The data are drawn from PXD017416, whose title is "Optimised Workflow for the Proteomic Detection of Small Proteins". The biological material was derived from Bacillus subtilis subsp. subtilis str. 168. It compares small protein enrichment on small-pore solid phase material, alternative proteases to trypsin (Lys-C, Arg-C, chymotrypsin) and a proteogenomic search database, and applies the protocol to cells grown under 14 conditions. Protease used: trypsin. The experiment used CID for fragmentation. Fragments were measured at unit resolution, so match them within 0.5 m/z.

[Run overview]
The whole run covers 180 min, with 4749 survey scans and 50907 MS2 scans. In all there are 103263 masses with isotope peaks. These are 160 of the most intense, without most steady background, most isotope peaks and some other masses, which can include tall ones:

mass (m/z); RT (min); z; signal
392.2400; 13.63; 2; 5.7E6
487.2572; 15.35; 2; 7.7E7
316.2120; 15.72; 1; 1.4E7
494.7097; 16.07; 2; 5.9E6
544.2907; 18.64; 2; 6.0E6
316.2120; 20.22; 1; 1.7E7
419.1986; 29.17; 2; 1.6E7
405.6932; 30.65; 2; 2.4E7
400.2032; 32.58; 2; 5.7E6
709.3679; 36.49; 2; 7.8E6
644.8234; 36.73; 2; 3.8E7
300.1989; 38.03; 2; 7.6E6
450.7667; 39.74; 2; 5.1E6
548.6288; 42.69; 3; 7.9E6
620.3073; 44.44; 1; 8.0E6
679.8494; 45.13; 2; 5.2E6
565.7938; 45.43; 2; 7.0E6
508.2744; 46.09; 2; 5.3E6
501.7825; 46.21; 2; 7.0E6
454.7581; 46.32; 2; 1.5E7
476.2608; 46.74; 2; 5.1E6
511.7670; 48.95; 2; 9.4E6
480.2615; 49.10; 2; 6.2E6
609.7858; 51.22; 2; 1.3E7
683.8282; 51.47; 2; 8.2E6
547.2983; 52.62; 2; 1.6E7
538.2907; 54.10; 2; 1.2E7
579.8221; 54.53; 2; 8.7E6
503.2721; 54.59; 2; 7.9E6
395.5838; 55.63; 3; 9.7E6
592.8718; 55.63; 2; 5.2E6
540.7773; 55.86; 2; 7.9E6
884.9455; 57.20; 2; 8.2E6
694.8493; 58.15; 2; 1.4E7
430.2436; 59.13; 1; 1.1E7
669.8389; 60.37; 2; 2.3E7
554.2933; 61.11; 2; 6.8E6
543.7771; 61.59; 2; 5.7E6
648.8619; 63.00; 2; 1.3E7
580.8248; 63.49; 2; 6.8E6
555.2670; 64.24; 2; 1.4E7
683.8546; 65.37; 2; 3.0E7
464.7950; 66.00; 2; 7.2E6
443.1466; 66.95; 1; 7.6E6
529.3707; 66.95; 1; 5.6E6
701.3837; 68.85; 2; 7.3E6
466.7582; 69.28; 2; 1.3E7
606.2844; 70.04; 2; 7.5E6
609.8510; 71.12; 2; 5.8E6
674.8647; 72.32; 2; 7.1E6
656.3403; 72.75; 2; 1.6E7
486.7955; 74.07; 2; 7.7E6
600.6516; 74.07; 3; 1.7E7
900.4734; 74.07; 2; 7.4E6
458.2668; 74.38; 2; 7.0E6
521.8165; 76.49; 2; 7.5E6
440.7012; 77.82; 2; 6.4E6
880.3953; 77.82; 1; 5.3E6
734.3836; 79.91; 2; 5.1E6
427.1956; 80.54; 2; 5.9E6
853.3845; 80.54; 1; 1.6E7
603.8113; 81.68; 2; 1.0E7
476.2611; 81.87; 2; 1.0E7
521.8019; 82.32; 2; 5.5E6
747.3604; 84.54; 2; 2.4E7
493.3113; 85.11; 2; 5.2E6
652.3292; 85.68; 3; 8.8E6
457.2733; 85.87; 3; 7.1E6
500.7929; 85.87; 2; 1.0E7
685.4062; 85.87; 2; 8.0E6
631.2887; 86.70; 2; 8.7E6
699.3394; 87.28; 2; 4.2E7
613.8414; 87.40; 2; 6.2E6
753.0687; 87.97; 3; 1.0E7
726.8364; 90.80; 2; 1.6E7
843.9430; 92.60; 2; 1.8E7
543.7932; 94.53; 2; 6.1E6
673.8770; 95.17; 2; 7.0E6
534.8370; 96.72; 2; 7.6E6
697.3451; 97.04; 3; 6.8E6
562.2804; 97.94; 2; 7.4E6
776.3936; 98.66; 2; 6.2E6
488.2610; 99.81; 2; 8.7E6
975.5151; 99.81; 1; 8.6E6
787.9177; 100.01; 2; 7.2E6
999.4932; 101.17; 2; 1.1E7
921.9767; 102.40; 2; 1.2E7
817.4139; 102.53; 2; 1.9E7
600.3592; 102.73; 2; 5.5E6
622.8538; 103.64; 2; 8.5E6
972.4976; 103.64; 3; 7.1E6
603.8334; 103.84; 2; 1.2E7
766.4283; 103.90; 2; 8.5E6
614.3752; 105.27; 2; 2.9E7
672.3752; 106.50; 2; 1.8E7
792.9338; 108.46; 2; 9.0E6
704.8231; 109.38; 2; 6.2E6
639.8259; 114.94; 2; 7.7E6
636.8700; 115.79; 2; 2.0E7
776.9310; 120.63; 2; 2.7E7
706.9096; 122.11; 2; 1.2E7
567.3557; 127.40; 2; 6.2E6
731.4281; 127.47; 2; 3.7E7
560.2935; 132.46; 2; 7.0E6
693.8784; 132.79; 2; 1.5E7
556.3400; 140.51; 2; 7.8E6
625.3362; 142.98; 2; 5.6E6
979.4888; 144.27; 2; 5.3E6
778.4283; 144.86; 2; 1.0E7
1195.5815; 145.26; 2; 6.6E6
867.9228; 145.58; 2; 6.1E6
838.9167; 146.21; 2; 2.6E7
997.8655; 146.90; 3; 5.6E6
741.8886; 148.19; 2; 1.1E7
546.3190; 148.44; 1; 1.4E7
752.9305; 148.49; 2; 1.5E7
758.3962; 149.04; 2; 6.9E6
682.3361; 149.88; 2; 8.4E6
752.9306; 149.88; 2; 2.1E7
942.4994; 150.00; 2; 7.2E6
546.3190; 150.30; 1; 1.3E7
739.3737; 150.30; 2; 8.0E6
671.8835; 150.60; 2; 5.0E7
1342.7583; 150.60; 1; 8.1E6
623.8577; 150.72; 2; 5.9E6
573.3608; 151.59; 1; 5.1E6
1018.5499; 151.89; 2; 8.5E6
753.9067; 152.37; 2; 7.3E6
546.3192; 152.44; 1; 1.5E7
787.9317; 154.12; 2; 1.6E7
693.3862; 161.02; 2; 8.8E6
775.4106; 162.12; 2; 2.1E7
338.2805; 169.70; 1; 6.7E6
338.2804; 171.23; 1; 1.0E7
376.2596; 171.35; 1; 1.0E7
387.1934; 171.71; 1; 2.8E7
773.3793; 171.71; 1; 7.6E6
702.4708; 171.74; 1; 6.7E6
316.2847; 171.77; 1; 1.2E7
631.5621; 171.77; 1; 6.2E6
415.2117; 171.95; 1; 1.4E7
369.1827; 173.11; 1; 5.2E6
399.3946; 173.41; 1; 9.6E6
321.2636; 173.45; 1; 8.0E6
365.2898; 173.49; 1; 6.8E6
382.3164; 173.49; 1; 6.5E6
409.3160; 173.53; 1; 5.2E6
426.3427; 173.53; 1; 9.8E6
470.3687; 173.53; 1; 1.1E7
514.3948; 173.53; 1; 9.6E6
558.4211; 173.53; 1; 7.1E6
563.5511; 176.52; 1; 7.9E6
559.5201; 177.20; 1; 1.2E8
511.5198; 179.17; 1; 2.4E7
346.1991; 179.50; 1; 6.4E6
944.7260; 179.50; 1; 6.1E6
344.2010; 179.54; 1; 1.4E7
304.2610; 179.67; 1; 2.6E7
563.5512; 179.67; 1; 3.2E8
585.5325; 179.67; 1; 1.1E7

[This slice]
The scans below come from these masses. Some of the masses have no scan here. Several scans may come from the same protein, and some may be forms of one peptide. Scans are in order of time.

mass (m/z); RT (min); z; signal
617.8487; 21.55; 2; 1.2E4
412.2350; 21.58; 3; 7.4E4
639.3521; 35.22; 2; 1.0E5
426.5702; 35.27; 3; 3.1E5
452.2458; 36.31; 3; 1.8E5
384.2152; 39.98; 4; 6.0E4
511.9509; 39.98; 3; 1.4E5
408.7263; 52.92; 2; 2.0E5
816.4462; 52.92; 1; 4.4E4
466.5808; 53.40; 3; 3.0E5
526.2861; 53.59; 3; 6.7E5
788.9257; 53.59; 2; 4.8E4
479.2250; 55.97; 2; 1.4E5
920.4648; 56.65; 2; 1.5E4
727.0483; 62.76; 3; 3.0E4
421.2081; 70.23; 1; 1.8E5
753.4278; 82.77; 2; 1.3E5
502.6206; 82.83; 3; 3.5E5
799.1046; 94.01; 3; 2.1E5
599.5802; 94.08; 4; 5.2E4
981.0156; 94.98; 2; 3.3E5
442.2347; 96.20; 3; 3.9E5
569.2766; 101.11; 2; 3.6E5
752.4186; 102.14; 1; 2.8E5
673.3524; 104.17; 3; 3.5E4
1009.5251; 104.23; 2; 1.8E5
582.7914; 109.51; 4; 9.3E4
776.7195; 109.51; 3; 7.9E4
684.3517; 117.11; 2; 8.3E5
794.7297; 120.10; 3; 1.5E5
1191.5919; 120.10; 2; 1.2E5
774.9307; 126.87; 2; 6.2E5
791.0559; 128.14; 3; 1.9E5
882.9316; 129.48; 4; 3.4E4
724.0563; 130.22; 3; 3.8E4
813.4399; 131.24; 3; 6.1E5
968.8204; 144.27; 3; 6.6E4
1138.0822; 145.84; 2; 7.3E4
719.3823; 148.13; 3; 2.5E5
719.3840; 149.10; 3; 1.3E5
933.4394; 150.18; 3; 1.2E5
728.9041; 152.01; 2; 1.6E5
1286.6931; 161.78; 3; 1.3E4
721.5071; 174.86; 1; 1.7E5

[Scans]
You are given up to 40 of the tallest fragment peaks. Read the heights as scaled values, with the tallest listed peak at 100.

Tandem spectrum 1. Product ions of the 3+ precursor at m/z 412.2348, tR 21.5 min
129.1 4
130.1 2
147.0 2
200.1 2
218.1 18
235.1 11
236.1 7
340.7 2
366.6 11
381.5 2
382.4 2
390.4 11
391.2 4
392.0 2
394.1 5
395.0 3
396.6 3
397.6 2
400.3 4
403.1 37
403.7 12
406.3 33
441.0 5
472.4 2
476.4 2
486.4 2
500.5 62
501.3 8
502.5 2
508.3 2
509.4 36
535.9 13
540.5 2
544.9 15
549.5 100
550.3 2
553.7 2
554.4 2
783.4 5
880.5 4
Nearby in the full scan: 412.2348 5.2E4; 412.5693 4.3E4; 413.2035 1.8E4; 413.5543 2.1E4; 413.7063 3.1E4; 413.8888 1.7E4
Peptide: HPGIVERVEAK
Conf.: 99%
Alternative assignments: -
Annotated peaks:
549.5 → y10++
500.5 → b9-H2O++ or y9++
509.4 → b9++
406.3 → p-H2O+++
218.1 → y2
544.9 → b10++
535.9 → b10-H2O++
235.1 → b2
366.6 → y6++ or y10+++
129.1 → y1-H2O
200.1 → y2-H2O
486.4 → b5-H2O
147.0 → y1

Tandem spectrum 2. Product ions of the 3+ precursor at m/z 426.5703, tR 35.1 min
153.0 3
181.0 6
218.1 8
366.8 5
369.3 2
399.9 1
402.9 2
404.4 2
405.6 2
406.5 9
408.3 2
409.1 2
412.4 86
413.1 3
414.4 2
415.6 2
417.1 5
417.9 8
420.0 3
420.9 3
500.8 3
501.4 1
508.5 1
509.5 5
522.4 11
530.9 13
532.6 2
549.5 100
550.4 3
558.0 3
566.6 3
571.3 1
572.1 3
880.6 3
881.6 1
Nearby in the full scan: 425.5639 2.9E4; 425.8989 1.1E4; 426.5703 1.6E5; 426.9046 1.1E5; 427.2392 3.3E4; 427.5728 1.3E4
Relative to scan 1, the neutral mass is about 43.01 Da heavier. Recurring here: scan 1's y2 and y10++. Moved by the same mass, divided by the ion's charge: scan 1's b9++ to 530.9, b10++ to 566.6.
Peptide: [+43.0058]-HPGIVERVEAK
Conf.: 85%
Alternative assignments: something unlisted, probability 15%
Annotated peaks:
549.5 → y10++
530.9 → b9++
218.1 → y2
181.0 → b1
417.1 → b7++
566.6 → b10++
500.8 → y9++
153.0 → a1

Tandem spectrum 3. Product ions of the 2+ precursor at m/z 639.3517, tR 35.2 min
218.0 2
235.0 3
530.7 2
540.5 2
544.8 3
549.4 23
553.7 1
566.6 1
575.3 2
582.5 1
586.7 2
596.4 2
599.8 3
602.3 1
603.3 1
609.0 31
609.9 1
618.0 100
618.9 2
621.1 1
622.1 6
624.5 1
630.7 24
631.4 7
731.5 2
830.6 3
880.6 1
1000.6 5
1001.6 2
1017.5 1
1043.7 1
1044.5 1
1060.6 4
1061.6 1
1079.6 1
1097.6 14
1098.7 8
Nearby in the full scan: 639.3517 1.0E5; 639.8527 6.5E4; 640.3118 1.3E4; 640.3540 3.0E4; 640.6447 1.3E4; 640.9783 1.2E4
Peptide: [+43.0058]-HPGIVERVEAK
Conf.: 85%
Alternative assignments: something unlisted, probability 15%
Annotated peaks:
549.4 → y10++
1097.6 → y10
1098.7 → y10 13C
1000.6 → y9
1060.6 → b9
830.6 → y7
1001.6 → y9 13C
1061.6 → b9 13C

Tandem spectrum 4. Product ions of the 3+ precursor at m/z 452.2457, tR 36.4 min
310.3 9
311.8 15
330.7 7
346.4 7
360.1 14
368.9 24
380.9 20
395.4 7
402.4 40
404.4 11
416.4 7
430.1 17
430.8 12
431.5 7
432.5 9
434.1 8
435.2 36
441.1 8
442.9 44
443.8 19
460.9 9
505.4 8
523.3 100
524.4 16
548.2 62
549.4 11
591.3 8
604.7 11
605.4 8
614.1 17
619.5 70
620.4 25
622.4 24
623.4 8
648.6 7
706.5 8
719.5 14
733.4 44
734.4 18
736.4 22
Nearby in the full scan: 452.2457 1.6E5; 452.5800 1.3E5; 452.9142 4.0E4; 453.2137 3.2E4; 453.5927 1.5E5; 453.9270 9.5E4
Peptide: RYDLANVGRYK
Conf.: 99%
Alternative assignments: -
Annotated peaks:
523.3 → y4
619.5 → b5
548.2 → b4
733.4 → b6
435.2 → b3
620.4 → b5 13C
368.9 → y6++
622.4 → y5
736.4 → y6
734.4 → b6 13C
524.4 → y4 13C
311.8 → y5++
549.4 → b4 13C
404.4 → y7++
310.3 → b5++ or y2
460.9 → y8++
623.4 → y5 13C
505.4 → y4-H2O

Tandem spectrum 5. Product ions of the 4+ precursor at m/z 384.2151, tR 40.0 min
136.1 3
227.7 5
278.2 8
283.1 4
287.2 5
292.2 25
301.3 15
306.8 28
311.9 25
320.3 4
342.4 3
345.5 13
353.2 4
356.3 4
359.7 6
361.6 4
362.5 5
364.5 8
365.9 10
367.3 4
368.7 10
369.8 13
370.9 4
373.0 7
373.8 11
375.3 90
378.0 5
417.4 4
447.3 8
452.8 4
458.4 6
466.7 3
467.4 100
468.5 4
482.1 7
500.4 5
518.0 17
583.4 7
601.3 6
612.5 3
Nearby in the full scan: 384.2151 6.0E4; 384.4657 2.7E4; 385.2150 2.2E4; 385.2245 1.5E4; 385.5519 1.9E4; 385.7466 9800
Peptide: ERDVTYSAPLRVK
Conf.: 99%
Alternative assignments: -
Annotated peaks:
467.4 → y8++
306.8 → y5++
311.9 → y8+++
518.0 → y9++
301.3 → b5++
345.5 → y9+++
373.8 → b6-H2O++
601.3 → b5
500.4 → b4
612.5 → y5
342.4 → y6++
136.1 → Imm-Y

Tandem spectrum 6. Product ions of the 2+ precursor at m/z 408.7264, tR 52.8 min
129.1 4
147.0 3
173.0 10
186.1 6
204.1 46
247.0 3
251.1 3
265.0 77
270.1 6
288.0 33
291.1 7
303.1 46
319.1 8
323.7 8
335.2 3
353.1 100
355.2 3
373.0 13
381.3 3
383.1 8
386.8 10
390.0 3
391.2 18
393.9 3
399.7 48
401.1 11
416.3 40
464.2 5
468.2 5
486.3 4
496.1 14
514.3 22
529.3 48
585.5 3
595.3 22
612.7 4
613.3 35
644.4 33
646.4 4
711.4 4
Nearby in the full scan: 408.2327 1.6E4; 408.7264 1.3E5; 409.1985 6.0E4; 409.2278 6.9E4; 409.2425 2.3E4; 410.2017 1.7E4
Peptide: DGDLLVGK
Conf.: 99%
Alternative assignments: -
Annotated peaks:
265.0 → y5++
529.3 → y5
399.7 → p-H2O++
303.1 → y3
204.1 → y2
416.3 → y4
613.3 → b6
288.0 → b3
644.4 → y6
595.3 → b6-H2O
514.3 → b5
496.1 → b5-H2O
401.1 → b4
173.0 → b2
383.1 → b4-H2O
186.1 → y2-H2O
270.1 → b3-H2O
129.1 → y1-H2O
147.0 → y1

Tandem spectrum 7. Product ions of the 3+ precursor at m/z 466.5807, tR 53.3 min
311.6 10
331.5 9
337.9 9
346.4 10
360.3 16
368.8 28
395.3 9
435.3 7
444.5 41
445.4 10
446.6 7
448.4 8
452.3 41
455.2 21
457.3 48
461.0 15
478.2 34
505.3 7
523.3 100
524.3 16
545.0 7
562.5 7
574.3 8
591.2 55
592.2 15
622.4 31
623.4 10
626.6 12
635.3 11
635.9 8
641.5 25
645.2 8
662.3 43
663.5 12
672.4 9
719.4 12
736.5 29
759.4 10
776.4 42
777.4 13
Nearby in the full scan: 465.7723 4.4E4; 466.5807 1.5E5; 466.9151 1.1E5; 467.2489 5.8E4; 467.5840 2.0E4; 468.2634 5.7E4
Compared with scan 4, the neutral mass is about 43.00 Da heavier. Recurring here: scan 4's y4, y5, y5++, y6 and y6++. Shifted by that mass: scan 4's b3 to 478.2, b4 to 591.2, b5 to 662.3, b6 to 776.4.
Peptide: [+43.0058]-RYDLANVGRYK
Conf.: 80%
Alternative assignments: something unlisted, probability 20%
Annotated peaks:
523.3 → y4
591.2 → b4
662.3 → b5
776.4 → b6
478.2 → b3
622.4 → y5
736.5 → y6
368.8 → y6++
524.3 → y4 13C
592.2 → b4 13C
777.4 → b6 13C
626.6 → b10++
719.4 → y6-NH3
663.5 → b5 13C
623.4 → y5 13C
311.6 → y5++
505.3 → y4-H2O
545.0 → b9++

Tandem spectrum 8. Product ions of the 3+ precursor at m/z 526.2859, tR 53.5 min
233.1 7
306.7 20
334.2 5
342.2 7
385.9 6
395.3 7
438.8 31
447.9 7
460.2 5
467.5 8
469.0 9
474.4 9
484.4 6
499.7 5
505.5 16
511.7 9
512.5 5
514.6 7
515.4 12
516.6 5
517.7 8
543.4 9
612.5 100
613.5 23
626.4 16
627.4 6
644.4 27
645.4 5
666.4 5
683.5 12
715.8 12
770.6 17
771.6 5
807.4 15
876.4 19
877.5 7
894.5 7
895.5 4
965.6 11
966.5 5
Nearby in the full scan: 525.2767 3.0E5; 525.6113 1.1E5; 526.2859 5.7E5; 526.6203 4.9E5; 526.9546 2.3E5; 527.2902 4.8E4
Against scan 5, the neutral mass is about 43.00 Da heavier. The peaks in common include scan 5's y5, y5++, y6++, y8++ and y9++. Moved by the same mass: scan 5's b4 to 543.4, b5 to 644.4.
Peptide: [+43.0058]-ERDVTYSAPLRVK
Conf.: 80%
Alternative assignments: something unlisted, probability 20%
Annotated peaks:
612.5 → y5
438.8 → b7-H2O++
644.4 → b5
613.5 → y5 13C
306.7 → y5++
876.4 → b7-H2O
770.6 → y7
626.4 → b5-H2O
807.4 → b6
683.5 → y6
515.4 → y4
715.8 → b12++
965.6 → b8
474.4 → b8-H2O++
543.4 → b4
469.0 → y12+++
517.7 → y9++
467.5 → y8++
395.3 → b6-H2O++
447.9 → b7++
877.5 → b7-H2O 13C
342.2 → y6++
894.5 → b7
385.9 → y7++
966.5 → b8 13C
645.4 → b5 13C
771.6 → y7 13C
895.5 → b7 13C

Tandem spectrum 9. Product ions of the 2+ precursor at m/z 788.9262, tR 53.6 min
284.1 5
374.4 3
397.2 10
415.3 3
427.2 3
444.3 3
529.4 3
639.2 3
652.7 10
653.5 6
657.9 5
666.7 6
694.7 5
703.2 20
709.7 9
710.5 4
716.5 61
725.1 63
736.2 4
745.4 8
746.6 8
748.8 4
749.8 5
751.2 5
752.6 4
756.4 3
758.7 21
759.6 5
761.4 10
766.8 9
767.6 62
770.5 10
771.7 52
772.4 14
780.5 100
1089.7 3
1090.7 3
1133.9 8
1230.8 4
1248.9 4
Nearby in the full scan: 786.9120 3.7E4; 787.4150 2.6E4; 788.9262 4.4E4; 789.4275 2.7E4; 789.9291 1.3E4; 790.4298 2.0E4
Peptide: [+43.0058]-ERDVTYSAPLRVK
Conf.: 35%
Alternative assignments: something unlisted, probability 65%
Annotated peaks:
703.2 → y12++
770.5 → y7
1133.9 → y10
1248.9 → y11
752.6 → y7-H2O
1230.8 → y11-H2O
444.3 → b3
427.2 → b3-NH3

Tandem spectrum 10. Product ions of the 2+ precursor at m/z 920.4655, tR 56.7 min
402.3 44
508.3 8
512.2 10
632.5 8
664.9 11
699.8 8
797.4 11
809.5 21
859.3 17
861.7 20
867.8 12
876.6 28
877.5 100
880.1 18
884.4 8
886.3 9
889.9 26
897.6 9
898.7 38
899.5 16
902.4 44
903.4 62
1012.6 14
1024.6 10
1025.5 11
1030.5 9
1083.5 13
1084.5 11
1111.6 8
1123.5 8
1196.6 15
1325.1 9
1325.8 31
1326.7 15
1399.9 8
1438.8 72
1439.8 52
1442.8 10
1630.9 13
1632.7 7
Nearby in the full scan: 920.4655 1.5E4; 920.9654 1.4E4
Peptide: no reliable match

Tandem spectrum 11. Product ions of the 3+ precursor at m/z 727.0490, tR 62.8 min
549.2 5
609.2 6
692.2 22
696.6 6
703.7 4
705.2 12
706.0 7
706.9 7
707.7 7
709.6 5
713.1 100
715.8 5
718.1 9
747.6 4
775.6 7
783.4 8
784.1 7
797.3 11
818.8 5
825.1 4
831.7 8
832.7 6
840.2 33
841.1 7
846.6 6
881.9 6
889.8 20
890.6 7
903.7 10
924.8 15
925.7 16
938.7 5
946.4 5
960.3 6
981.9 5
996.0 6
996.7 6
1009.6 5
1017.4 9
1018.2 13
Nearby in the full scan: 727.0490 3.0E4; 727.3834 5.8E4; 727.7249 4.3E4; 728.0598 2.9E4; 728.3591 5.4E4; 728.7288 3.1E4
Peptide: DSGAAVIC[+57.0215]K[+43.0058]HPGIVERVEAK
Conf.: 35%
Alternative assignments: something unlisted, probability 65%
Annotated peaks:
840.2 → y14++
889.8 → y15++
924.8 → y16++
1017.4 → b19++
783.4 → y13++

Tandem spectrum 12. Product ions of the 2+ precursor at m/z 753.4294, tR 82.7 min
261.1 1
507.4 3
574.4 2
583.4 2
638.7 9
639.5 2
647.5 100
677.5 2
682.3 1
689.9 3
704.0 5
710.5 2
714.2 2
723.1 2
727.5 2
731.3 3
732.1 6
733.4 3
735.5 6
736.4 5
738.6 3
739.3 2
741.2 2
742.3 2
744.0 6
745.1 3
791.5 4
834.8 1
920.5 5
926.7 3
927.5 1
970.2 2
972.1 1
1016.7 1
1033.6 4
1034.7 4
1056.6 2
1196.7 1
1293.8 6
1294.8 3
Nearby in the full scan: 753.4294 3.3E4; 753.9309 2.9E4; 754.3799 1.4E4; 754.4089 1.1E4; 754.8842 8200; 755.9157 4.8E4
Peptide: VLPYLENGIGFRK
Conf.: 99%
Alternative assignments: -
Annotated peaks:
647.5 → y11++
638.7 → y11-H2O++
1293.8 → y11
920.5 → y8
704.0 → y12++
791.5 → y7
1033.6 → y9
507.4 → y4
1294.8 → y11 13C
1056.6 → b10

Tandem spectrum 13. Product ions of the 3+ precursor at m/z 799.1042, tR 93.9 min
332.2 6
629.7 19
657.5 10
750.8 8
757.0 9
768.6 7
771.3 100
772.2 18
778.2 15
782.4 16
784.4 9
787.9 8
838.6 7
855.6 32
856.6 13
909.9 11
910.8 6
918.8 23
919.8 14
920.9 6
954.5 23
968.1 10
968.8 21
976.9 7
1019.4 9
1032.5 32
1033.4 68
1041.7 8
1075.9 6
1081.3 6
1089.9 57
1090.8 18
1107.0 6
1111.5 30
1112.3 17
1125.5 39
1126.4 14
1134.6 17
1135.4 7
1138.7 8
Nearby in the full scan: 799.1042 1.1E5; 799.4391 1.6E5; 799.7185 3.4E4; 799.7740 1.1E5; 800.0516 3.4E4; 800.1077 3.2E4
Peptide: ALLEIYERLRPGEPPTVENAK
Conf.: 90%
Alternative assignments: -
Annotated peaks:
771.3 → b13++
1089.9 → b19++
1125.5 → b20++
855.6 → y8
1032.5 → b18++
918.8 → b16++
629.7 → b10++
782.4 → y14++
856.6 → y8 13C
968.1 → b17++
1138.7 → y11
332.2 → y3

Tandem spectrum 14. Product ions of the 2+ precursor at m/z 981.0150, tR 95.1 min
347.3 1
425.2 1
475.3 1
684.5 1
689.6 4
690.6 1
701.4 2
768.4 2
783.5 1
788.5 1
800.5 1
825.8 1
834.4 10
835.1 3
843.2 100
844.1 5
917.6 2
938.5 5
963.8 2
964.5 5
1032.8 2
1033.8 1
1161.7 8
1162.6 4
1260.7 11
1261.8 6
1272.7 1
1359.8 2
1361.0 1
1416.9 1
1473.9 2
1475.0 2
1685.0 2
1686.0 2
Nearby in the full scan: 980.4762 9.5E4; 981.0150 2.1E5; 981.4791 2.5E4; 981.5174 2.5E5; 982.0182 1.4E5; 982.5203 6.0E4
Peptide: LYPNGGVVEDEVTLQSIK
Conf.: 99%
Alternative assignments: -
Annotated peaks:
843.2 → y16++
1260.7 → y11
834.4 → y16-H2O++ or y16-NH3++
1161.7 → y10
1261.8 → y11 13C
689.6 → y6
1162.6 → y10 13C
1032.8 → y9
917.6 → y8
1473.9 → y14
701.4 → b7
1475.0 → y14 13C
1272.7 → b12
347.3 → y3
788.5 → y7
783.5 → b8-NH3
690.6 → y6 13C
1033.8 → y9 13C
800.5 → b8

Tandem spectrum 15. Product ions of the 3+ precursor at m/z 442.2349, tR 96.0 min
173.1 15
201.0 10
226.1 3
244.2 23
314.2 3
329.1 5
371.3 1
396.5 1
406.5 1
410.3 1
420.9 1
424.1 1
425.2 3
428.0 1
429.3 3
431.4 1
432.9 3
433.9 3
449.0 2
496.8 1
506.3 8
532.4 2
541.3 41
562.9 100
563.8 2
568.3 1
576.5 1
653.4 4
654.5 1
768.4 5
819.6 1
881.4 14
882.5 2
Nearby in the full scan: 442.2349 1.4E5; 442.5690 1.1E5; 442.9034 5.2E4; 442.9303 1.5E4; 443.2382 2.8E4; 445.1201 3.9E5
Peptide: SLLDSRFFDPK
Conf.: 99%
Alternative assignments: -
Annotated peaks:
562.9 → y9++
541.3 → b9++
244.2 → y2
173.1 → a2
201.0 → b2
653.4 → y5
429.3 → b4
314.2 → b3
226.1 → y2-H2O
532.4 → b9-H2O++
449.0 → y7++
654.5 → y5 13C
819.6 → b7

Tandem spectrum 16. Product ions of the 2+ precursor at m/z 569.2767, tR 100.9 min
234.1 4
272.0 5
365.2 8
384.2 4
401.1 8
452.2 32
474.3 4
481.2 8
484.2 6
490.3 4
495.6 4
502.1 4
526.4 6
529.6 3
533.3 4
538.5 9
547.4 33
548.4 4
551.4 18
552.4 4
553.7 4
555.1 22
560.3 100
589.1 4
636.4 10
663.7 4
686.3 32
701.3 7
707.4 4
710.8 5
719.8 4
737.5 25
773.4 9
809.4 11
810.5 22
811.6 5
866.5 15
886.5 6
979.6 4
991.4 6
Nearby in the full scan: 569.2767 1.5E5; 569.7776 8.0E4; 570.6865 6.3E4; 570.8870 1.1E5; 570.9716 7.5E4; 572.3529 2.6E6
Peptide: [+43.0058]-DIETALSMSK
Conf.: 90%
Alternative assignments: -
Annotated peaks:
560.3 → p-H2O++
686.3 → b6
452.2 → y4
737.5 → y7
555.1 → b5-H2O
866.5 → y8
636.4 → y6
773.4 → b7
401.1 → b3
481.2 → y9-H2O++
365.2 → y3
484.2 → b4-H2O
886.5 → b8-H2O
991.4 → b9
272.0 → b2
474.3 → a4
234.1 → y2
502.1 → b4
490.3 → y9++
979.6 → y9

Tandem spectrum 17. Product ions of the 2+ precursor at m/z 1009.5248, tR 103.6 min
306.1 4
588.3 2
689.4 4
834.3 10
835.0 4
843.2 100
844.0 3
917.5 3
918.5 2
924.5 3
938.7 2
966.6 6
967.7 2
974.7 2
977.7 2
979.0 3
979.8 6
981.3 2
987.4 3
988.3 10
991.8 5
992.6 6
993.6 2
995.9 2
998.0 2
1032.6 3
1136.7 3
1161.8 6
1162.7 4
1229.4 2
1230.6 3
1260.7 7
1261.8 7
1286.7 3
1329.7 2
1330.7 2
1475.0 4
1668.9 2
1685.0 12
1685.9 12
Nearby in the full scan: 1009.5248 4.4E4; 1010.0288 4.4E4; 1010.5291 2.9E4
Relative to scan 14, the neutral mass is about 57.02 Da heavier. The peaks in common include that scan's y6, y8, y9, y10, y11 and y16++. Shifted by that mass: that scan's b12 to 1329.7.
Peptide: [+57.0215]-LYPNGGVVEDEVTLQSIK
Conf.: 85%
Alternative assignments: something unlisted, probability 15%
Annotated peaks:
843.2 → y16++
1685.0 → y16
1685.9 → y16 13C
834.3 → y16-H2O++
1260.7 → y11
1161.8 → y10
1162.7 → y10 13C
306.1 → a2
689.4 → y6
1032.6 → y9
917.5 → y8
1230.6 → b11
924.5 → y17++
588.3 → y5
1329.7 → b12
918.5 → y8 13C

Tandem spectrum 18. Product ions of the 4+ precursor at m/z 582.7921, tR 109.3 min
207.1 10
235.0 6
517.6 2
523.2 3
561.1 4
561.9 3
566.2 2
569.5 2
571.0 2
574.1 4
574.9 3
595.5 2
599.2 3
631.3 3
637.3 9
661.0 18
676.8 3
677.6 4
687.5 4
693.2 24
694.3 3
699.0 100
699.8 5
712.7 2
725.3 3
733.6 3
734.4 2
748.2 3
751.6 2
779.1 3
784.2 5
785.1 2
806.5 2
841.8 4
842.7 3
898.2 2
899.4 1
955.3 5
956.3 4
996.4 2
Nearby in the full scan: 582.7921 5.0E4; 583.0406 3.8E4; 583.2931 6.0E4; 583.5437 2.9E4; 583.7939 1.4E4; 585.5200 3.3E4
Peptide: SFNANLDTLYRQVIMDHYK
Conf.: 99%
Alternative assignments: -
Annotated peaks:
699.0 → y17+++
693.2 → y5
661.0 → y16+++
207.1 → a2
637.3 → y15+++
235.0 → b2
676.8 → y10++
733.6 → y11++
694.3 → y5 13C
898.2 → y14++
806.5 → y6

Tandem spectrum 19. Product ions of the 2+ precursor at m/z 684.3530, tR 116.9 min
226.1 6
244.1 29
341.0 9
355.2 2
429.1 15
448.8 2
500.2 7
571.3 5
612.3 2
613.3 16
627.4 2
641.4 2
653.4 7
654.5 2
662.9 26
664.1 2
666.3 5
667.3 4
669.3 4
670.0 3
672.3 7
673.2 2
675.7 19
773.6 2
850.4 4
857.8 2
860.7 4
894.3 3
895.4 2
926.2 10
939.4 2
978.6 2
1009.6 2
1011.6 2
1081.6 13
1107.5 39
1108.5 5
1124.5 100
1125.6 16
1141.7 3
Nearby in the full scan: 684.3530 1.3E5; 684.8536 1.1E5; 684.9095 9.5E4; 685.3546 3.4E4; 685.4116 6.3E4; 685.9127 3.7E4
Peptide: no confident match

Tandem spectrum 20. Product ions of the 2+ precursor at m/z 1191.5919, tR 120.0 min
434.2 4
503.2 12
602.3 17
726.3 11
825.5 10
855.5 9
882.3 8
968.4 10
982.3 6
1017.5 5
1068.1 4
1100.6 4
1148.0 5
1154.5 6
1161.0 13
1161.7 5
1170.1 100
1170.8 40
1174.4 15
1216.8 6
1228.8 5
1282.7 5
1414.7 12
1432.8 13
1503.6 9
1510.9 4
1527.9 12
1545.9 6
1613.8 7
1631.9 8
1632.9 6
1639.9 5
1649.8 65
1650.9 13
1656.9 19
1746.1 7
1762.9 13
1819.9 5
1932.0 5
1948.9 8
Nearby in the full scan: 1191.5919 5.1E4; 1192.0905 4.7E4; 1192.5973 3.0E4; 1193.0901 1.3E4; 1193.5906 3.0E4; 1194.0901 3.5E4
Peptide: [+43.0058]-GFTATVIPNRGAWLEYETDAK
Conf.: 85%
Alternative assignments: something unlisted, probability 15%
Annotated peaks:
1649.8 → y14
1656.9 → b15
602.3 → b6-H2O
1762.9 → y15
1650.9 → y14 13C
503.2 → b5-H2O
1527.9 → b14
1414.7 → b13
726.3 → y6
825.5 → y14++
968.4 → y8
855.5 → y7
1631.9 → y14-H2O
882.3 → y15++
1948.9 → b17
1154.5 → y9
982.3 → y17++
1228.8 → b12
1819.9 → b16
1932.0 → b17-NH3
1282.7 → y11
1639.9 → b15-NH3
1017.5 → y18++
434.2 → y4
1100.6 → b10
1068.1 → y19++
1510.9 → b14-NH3

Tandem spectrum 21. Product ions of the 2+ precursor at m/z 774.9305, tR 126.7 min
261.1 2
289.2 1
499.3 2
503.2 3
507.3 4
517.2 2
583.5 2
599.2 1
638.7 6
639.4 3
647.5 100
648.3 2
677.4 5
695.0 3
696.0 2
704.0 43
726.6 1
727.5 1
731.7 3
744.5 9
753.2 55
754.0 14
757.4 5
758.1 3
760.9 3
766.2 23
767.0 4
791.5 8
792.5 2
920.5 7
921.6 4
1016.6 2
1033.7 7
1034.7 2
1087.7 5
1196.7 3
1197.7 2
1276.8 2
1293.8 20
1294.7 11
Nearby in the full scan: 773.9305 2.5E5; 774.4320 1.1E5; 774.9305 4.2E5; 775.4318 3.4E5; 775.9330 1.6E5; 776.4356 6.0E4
Against scan 12, the neutral mass is about 43.00 Da heavier. The peaks in common include scan 12's y4, y7, y8, y9, y11, y11++ and y12++.
Peptide: [+43.0058]-VLPYLENGIGFRK
Conf.: 85%
Alternative assignments: something unlisted, probability 15%
Annotated peaks:
647.5 → y11++
704.0 → y12++
766.2 → p-H2O++
1293.8 → y11
1294.7 → y11 13C
791.5 → y7
1033.7 → y9
920.5 → y8
677.4 → y6
507.3 → y4
921.6 → y8 13C
1196.7 → y10
695.0 → y12-H2O++
792.5 → y7 13C
1197.7 → y10 13C
1016.6 → y9-NH3
1034.7 → y9 13C

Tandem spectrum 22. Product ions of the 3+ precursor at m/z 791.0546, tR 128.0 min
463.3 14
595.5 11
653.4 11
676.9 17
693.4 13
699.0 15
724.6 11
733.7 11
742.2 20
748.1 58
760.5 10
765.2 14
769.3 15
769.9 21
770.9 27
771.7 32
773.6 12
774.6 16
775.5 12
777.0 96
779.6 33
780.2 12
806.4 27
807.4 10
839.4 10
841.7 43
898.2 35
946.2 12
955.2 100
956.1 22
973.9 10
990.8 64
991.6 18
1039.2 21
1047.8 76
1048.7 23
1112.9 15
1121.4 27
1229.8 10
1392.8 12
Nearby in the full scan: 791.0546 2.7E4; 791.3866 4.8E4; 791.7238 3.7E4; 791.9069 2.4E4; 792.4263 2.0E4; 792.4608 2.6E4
Against scan 18, this peptide measures about 43.00 Da heavier. Recurring here: scan 18's y5, y6, y10++, y14++ and y17+++.
Peptide: [+43.0058]-SFNANLDTLYRQVIMDHYK
Conf.: 80%
Alternative assignments: something unlisted, probability 20%
Annotated peaks:
955.2 → y15++
1047.8 → y17++
990.8 → y16++
748.1 → y18+++
841.7 → y13++
898.2 → y14++
806.4 → y6
1121.4 → y18++
676.9 → y10++
774.6 → b13-H2O++
699.0 → y17+++
463.3 → b4
693.4 → y5
946.2 → y15-H2O++
595.5 → y9++
733.7 → y11++ or b12++
807.4 → y6 13C

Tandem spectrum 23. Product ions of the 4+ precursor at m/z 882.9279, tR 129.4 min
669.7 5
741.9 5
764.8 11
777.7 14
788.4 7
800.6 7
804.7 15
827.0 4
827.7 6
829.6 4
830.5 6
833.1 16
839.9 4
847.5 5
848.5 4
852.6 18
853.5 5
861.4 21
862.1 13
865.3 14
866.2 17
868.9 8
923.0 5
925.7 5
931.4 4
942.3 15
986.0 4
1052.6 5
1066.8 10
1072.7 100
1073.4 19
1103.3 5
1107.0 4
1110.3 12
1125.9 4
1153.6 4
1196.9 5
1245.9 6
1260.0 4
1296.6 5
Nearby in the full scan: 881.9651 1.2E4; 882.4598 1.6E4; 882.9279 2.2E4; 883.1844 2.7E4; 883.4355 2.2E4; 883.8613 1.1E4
Peptide: AELPYYSLTDYDTLTEVALEN[+0.9840]GNIHSDDLKK
Conf.: 65%
Alternative assignments: AELPYYSLTDYDTLTEVALENGN[+0.9840]IHSDDLKK, probability 15%; something unlisted, probability 20%
The doubt is over which residue is modified.
Annotated peaks, assuming the first:
1072.7 → y28+++
942.3 → y17++
1110.3 → y29+++
827.7 → y15++
1052.6 → y9-NH3
1296.6 → y23++
1153.6 → b10
1107.0 → y20++

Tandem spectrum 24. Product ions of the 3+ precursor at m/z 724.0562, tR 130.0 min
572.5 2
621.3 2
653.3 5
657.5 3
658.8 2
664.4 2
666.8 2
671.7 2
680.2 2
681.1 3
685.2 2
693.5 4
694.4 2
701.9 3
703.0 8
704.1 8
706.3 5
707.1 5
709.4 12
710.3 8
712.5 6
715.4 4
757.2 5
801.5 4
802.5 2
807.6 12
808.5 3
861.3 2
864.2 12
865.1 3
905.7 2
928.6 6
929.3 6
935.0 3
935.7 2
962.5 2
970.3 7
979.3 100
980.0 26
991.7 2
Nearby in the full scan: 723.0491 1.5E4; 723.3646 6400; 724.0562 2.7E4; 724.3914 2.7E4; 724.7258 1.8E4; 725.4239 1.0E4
Peptide: [+57.0215]-GVTELTAEERLLHAIFGEK
Conf.: 35%
Alternative assignments: something unlisted, probability 65%
Annotated peaks:
979.3 → y17++
807.6 → y14++
864.2 → y15++
801.5 → y7
664.4 → y6
802.5 → y7 13C

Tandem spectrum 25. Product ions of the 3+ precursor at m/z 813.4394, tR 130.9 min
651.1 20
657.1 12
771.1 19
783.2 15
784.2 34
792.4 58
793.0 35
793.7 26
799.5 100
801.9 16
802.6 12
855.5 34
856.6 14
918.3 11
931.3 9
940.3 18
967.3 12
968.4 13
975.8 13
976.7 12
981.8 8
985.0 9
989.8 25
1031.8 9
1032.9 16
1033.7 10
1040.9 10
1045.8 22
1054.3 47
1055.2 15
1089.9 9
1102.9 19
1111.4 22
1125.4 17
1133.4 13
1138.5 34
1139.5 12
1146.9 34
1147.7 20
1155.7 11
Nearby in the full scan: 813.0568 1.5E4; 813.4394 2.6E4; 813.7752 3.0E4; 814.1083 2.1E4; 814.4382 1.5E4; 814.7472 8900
Peptide: unidentified

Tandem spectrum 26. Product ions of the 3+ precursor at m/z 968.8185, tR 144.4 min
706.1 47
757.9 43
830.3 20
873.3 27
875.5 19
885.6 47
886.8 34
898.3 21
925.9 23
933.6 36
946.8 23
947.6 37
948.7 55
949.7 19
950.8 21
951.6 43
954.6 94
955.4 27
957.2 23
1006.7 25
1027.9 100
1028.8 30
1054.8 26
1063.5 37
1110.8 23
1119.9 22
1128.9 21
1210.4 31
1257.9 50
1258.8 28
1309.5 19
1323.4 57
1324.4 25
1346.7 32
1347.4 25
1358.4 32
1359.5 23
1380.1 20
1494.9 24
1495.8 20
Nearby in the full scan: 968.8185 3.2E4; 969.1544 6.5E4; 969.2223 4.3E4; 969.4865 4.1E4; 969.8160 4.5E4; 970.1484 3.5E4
Peptide: [+43.0058]-TVLYDGRTGEPFDNRVSVGIMYMIK
Conf.: 35%
Alternative assignments: something unlisted, probability 65%
Annotated peaks:
954.6 → y8
1323.4 → b23++
1257.9 → b22++
706.1 → y12++
885.6 → y15++
757.9 → y20+++
955.4 → y8 13C
1006.7 → b9
1494.9 → b13
1110.8 → b20++
1380.1 → b24++
1495.8 → b13 13C

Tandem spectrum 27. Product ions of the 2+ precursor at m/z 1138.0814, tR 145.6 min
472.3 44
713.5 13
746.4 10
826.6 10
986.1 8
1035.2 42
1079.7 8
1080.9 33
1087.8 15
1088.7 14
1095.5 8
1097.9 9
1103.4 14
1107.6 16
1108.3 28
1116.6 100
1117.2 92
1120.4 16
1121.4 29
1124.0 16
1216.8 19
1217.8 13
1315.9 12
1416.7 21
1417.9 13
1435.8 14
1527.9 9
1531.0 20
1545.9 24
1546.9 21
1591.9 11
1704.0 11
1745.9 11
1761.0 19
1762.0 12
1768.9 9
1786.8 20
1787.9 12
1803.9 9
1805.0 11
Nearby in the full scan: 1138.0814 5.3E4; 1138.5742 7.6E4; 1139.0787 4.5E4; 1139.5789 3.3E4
Peptide: [+43.0058]-GGKDETVETVENFLQIPIDK
Conf.: 25%
Alternative assignments: GGK[+43.0058]DETVETVENFLQIPIDK, probability 5%; something unlisted, probability 70%
The doubt is over which residue is modified.
Annotated peaks, assuming the first:
472.3 → y4
1545.9 → y13
1416.7 → y12
1546.9 → y13 13C
1786.8 → b16-NH3
1216.8 → y10
1087.8 → y9
1417.9 → y12 13C
1217.8 → y10 13C
713.5 → y6
1787.9 → b16-NH3 13C
1315.9 → y11
1805.0 → b16 13C
1745.9 → y15
826.6 → y7
1803.9 → b16
1527.9 → y13-H2O

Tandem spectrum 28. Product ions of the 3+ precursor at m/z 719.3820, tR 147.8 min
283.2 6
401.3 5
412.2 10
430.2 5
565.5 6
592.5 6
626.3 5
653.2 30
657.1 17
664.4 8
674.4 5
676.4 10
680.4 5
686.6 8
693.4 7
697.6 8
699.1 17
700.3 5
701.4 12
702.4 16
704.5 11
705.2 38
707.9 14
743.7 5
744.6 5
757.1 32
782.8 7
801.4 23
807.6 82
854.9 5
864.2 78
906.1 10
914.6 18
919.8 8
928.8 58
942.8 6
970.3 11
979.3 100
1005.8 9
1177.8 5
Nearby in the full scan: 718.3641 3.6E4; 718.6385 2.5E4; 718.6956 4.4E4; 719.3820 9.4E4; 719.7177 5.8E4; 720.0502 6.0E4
Peptide: [+43.0058]-GVTELTAEERLLHAIFGEK
Conf.: 85%
Alternative assignments: something unlisted, probability 15%
Annotated peaks:
979.3 → y17++
807.6 → y14++
864.2 → y15++
928.8 → y16++
757.1 → y13++
653.2 → y17+++
801.4 → y7
914.6 → y8
657.1 → y11++
970.3 → y17-H2O++
412.2 → b4-H2O
1005.8 → b18++
664.4 → y6
782.8 → b14++
565.5 → b10++
283.2 → b3-H2O
592.5 → y10++
401.3 → y7++
854.9 → y15-H2O++
430.2 → b4
626.3 → b6-H2O

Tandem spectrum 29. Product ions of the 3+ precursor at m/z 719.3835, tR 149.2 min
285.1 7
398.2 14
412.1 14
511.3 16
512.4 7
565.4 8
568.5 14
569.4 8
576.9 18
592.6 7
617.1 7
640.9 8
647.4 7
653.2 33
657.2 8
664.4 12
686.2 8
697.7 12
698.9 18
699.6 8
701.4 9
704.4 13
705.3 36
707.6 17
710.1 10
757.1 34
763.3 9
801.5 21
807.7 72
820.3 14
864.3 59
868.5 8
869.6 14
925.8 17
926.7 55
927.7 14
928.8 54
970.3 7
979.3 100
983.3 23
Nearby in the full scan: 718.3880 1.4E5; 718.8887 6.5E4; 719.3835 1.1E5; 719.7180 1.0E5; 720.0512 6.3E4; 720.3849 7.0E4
The same precursor as scan 28. Recurring here: that scan's y10++, y11++, y13++, y14++, y15++, y16++, y17++ and y17+++.
Peptide: [+43.0058]-GVTELTAEERLLHAIFGEK
Conf.: 70%
Alternative assignments: something unlisted, probability 30%
Annotated peaks:
979.3 → y17++
807.7 → y14++
864.3 → y15++
928.8 → y16++
757.1 → y13++
653.2 → y17+++
801.5 → y7
412.1 → b4-H2O
664.4 → y6
657.2 → y11++
565.4 → b10++
686.2 → y18+++
592.6 → y10++

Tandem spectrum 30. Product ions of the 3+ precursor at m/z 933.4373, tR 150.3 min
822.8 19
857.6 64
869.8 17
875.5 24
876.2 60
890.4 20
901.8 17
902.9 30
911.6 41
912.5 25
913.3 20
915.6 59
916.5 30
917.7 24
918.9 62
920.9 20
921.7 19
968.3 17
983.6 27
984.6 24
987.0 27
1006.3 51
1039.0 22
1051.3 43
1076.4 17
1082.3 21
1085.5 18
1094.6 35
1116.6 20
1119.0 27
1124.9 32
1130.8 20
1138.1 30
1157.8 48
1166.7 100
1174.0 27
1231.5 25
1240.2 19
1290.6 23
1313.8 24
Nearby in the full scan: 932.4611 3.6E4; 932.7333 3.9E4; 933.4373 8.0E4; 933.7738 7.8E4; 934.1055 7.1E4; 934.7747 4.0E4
Peptide: [+43.0058]-EFFGSSQLSQFMDQTNPLAELTHK
Conf.: 35%
Alternative assignments: something unlisted, probability 65%
Annotated peaks:
1166.7 → y21++
876.2 → y23+++
1051.3 → y18++ or b18++
1094.6 → y19++
1138.1 → y20++
987.0 → y17++
1313.8 → y23++
890.4 → y8-H2O
822.8 → y14++
1240.2 → y22++

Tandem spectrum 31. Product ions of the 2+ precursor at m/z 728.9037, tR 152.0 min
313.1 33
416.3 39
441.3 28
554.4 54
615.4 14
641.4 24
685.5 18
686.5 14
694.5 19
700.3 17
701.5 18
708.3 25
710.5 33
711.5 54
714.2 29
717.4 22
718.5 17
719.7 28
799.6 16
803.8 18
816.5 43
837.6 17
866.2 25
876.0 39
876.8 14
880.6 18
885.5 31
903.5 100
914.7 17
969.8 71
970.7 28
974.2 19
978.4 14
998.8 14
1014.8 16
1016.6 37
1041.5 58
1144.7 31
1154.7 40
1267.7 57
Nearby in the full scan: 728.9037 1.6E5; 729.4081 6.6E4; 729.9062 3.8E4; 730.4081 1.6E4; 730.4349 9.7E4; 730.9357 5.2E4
Peptide: unidentified

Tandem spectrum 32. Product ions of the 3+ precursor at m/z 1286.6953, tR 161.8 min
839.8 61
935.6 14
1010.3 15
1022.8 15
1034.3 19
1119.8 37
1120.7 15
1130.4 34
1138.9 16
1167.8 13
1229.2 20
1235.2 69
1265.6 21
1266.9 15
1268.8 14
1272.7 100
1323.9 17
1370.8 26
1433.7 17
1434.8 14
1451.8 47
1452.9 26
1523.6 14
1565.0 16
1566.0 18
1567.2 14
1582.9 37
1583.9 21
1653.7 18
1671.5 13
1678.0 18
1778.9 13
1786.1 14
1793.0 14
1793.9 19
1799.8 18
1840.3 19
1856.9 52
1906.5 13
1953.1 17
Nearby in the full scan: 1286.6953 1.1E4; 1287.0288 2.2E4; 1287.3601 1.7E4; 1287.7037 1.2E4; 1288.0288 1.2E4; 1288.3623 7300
Peptide: [+43.0058]-LPVTVLLRALGFGSDQEILDLIGENEYLRNTLDK
Conf.: 30%
Alternative assignments: something unlisted, probability 70%
Annotated peaks:
839.8 → y14++
1856.9 → b33++
1451.8 → y12
1119.8 → b10
1582.9 → b15
1452.9 → y12 13C
1265.6 → y10
1583.9 → b15 13C
1678.0 → y14
1566.0 → b15-NH3
1653.7 → y29++
1323.9 → b12
1953.1 → b18
1433.7 → y12-H2O
1138.9 → y19++ or b21-H2O++
1565.0 → b15-H2O or y13
1120.7 → b10 13C
1010.3 → y17++
1567.2 → b15-NH3 13C
1793.0 → y15
935.6 → b8

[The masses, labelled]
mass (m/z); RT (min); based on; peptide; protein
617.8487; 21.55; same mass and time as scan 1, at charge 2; HPGIVERVEAK; rpoB
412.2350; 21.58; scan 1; HPGIVERVEAK; rpoB
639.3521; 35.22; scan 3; [+43.0058]-HPGIVERVEAK; rpoB
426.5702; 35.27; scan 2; [+43.0058]-HPGIVERVEAK; rpoB
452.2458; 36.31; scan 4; RYDLANVGRYK; rpoB
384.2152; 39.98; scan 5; ERDVTYSAPLRVK; rpoB
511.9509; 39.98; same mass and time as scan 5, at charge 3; ERDVTYSAPLRVK; rpoB
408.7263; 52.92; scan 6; DGDLLVGK; rpoB
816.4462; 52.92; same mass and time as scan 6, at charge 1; DGDLLVGK; rpoB
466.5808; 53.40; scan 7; [+43.0058]-RYDLANVGRYK (uncertain); rpoB, if the peptide is right
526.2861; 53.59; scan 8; [+43.0058]-ERDVTYSAPLRVK (uncertain); rpoB, if the peptide is right
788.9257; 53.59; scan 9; [+43.0058]-ERDVTYSAPLRVK (only a guess); rpoB, if the peptide is right
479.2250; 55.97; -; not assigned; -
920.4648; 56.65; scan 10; not assigned; -
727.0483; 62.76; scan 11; DSGAAVIC[+57.0215]K[+43.0058]HPGIVERVEAK (only a guess); rpoB, if the peptide is right
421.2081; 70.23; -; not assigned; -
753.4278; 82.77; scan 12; VLPYLENGIGFRK; rpoB
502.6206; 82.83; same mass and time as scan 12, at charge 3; VLPYLENGIGFRK; rpoB
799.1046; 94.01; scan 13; ALLEIYERLRPGEPPTVENAK; rpoB
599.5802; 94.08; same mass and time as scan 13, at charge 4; ALLEIYERLRPGEPPTVENAK; rpoB
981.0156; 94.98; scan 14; LYPNGGVVEDEVTLQSIK; rpoB
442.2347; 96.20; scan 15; SLLDSRFFDPK; rpoB
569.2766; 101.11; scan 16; [+43.0058]-DIETALSMSK; sufU
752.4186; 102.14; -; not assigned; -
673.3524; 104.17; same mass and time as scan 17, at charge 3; [+57.0215]-LYPNGGVVEDEVTLQSIK; rpoB
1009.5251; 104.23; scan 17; [+57.0215]-LYPNGGVVEDEVTLQSIK; rpoB
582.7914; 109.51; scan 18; SFNANLDTLYRQVIMDHYK; sufU
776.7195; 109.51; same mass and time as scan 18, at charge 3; SFNANLDTLYRQVIMDHYK; sufU
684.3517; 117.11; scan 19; not assigned; -
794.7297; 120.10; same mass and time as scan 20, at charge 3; [+43.0058]-GFTATVIPNRGAWLEYETDAK; rpoB
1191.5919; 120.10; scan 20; [+43.0058]-GFTATVIPNRGAWLEYETDAK; rpoB
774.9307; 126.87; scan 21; [+43.0058]-VLPYLENGIGFRK; rpoB
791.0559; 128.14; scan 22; [+43.0058]-SFNANLDTLYRQVIMDHYK (uncertain); sufU, if the peptide is right
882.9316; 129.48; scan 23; AELPYYSLTDYDTLTEVALEN[+0.9840]GNIHSDDLKK (uncertain); pyrE, if the peptide is right
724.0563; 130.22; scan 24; [+57.0215]-GVTELTAEERLLHAIFGEK (only a guess); rpoB, if the peptide is right
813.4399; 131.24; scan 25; not assigned; -
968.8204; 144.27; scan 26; [+43.0058]-TVLYDGRTGEPFDNRVSVGIMYMIK (only a guess); rpoB, if the peptide is right
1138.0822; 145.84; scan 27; [+43.0058]-GGKDETVETVENFLQIPIDK (only a guess); tagV, if the peptide is right
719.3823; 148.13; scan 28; [+43.0058]-GVTELTAEERLLHAIFGEK; rpoB
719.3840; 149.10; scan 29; [+43.0058]-GVTELTAEERLLHAIFGEK (uncertain); rpoB, if the peptide is right
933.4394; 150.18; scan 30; [+43.0058]-EFFGSSQLSQFMDQTNPLAELTHK (only a guess); rpoB, if the peptide is right
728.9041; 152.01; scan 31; not assigned; -
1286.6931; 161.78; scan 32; [+43.0058]-LPVTVLLRALGFGSDQEILDLIGENEYLRNTLDK (only a guess); rpoB, if the peptide is right
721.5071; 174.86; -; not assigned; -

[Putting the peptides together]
- Scans 1, 2, 3, 4, 5, 6, 12, 13, 14, 15, 17, 20, 21 and 28: 10 peptides of DNA-directed RNA polymerase subunit beta (rpoB, P37870). These scans cover residues 83-95, 157-177, 232-274, 318-348, 678-688, 838-845 and 850-868 of its 1193 residues. Scans 7, 8, 9, 11, 24, 26, 29, 30 and 32 may belong here too.
- Scans 16 and 18: 2 peptides of Zinc-dependent sulfurtransferase SufU (sufU, O32163). These scans cover residues 2-20 and 84-93 of its 147 residues. Scan 22 may belong here too.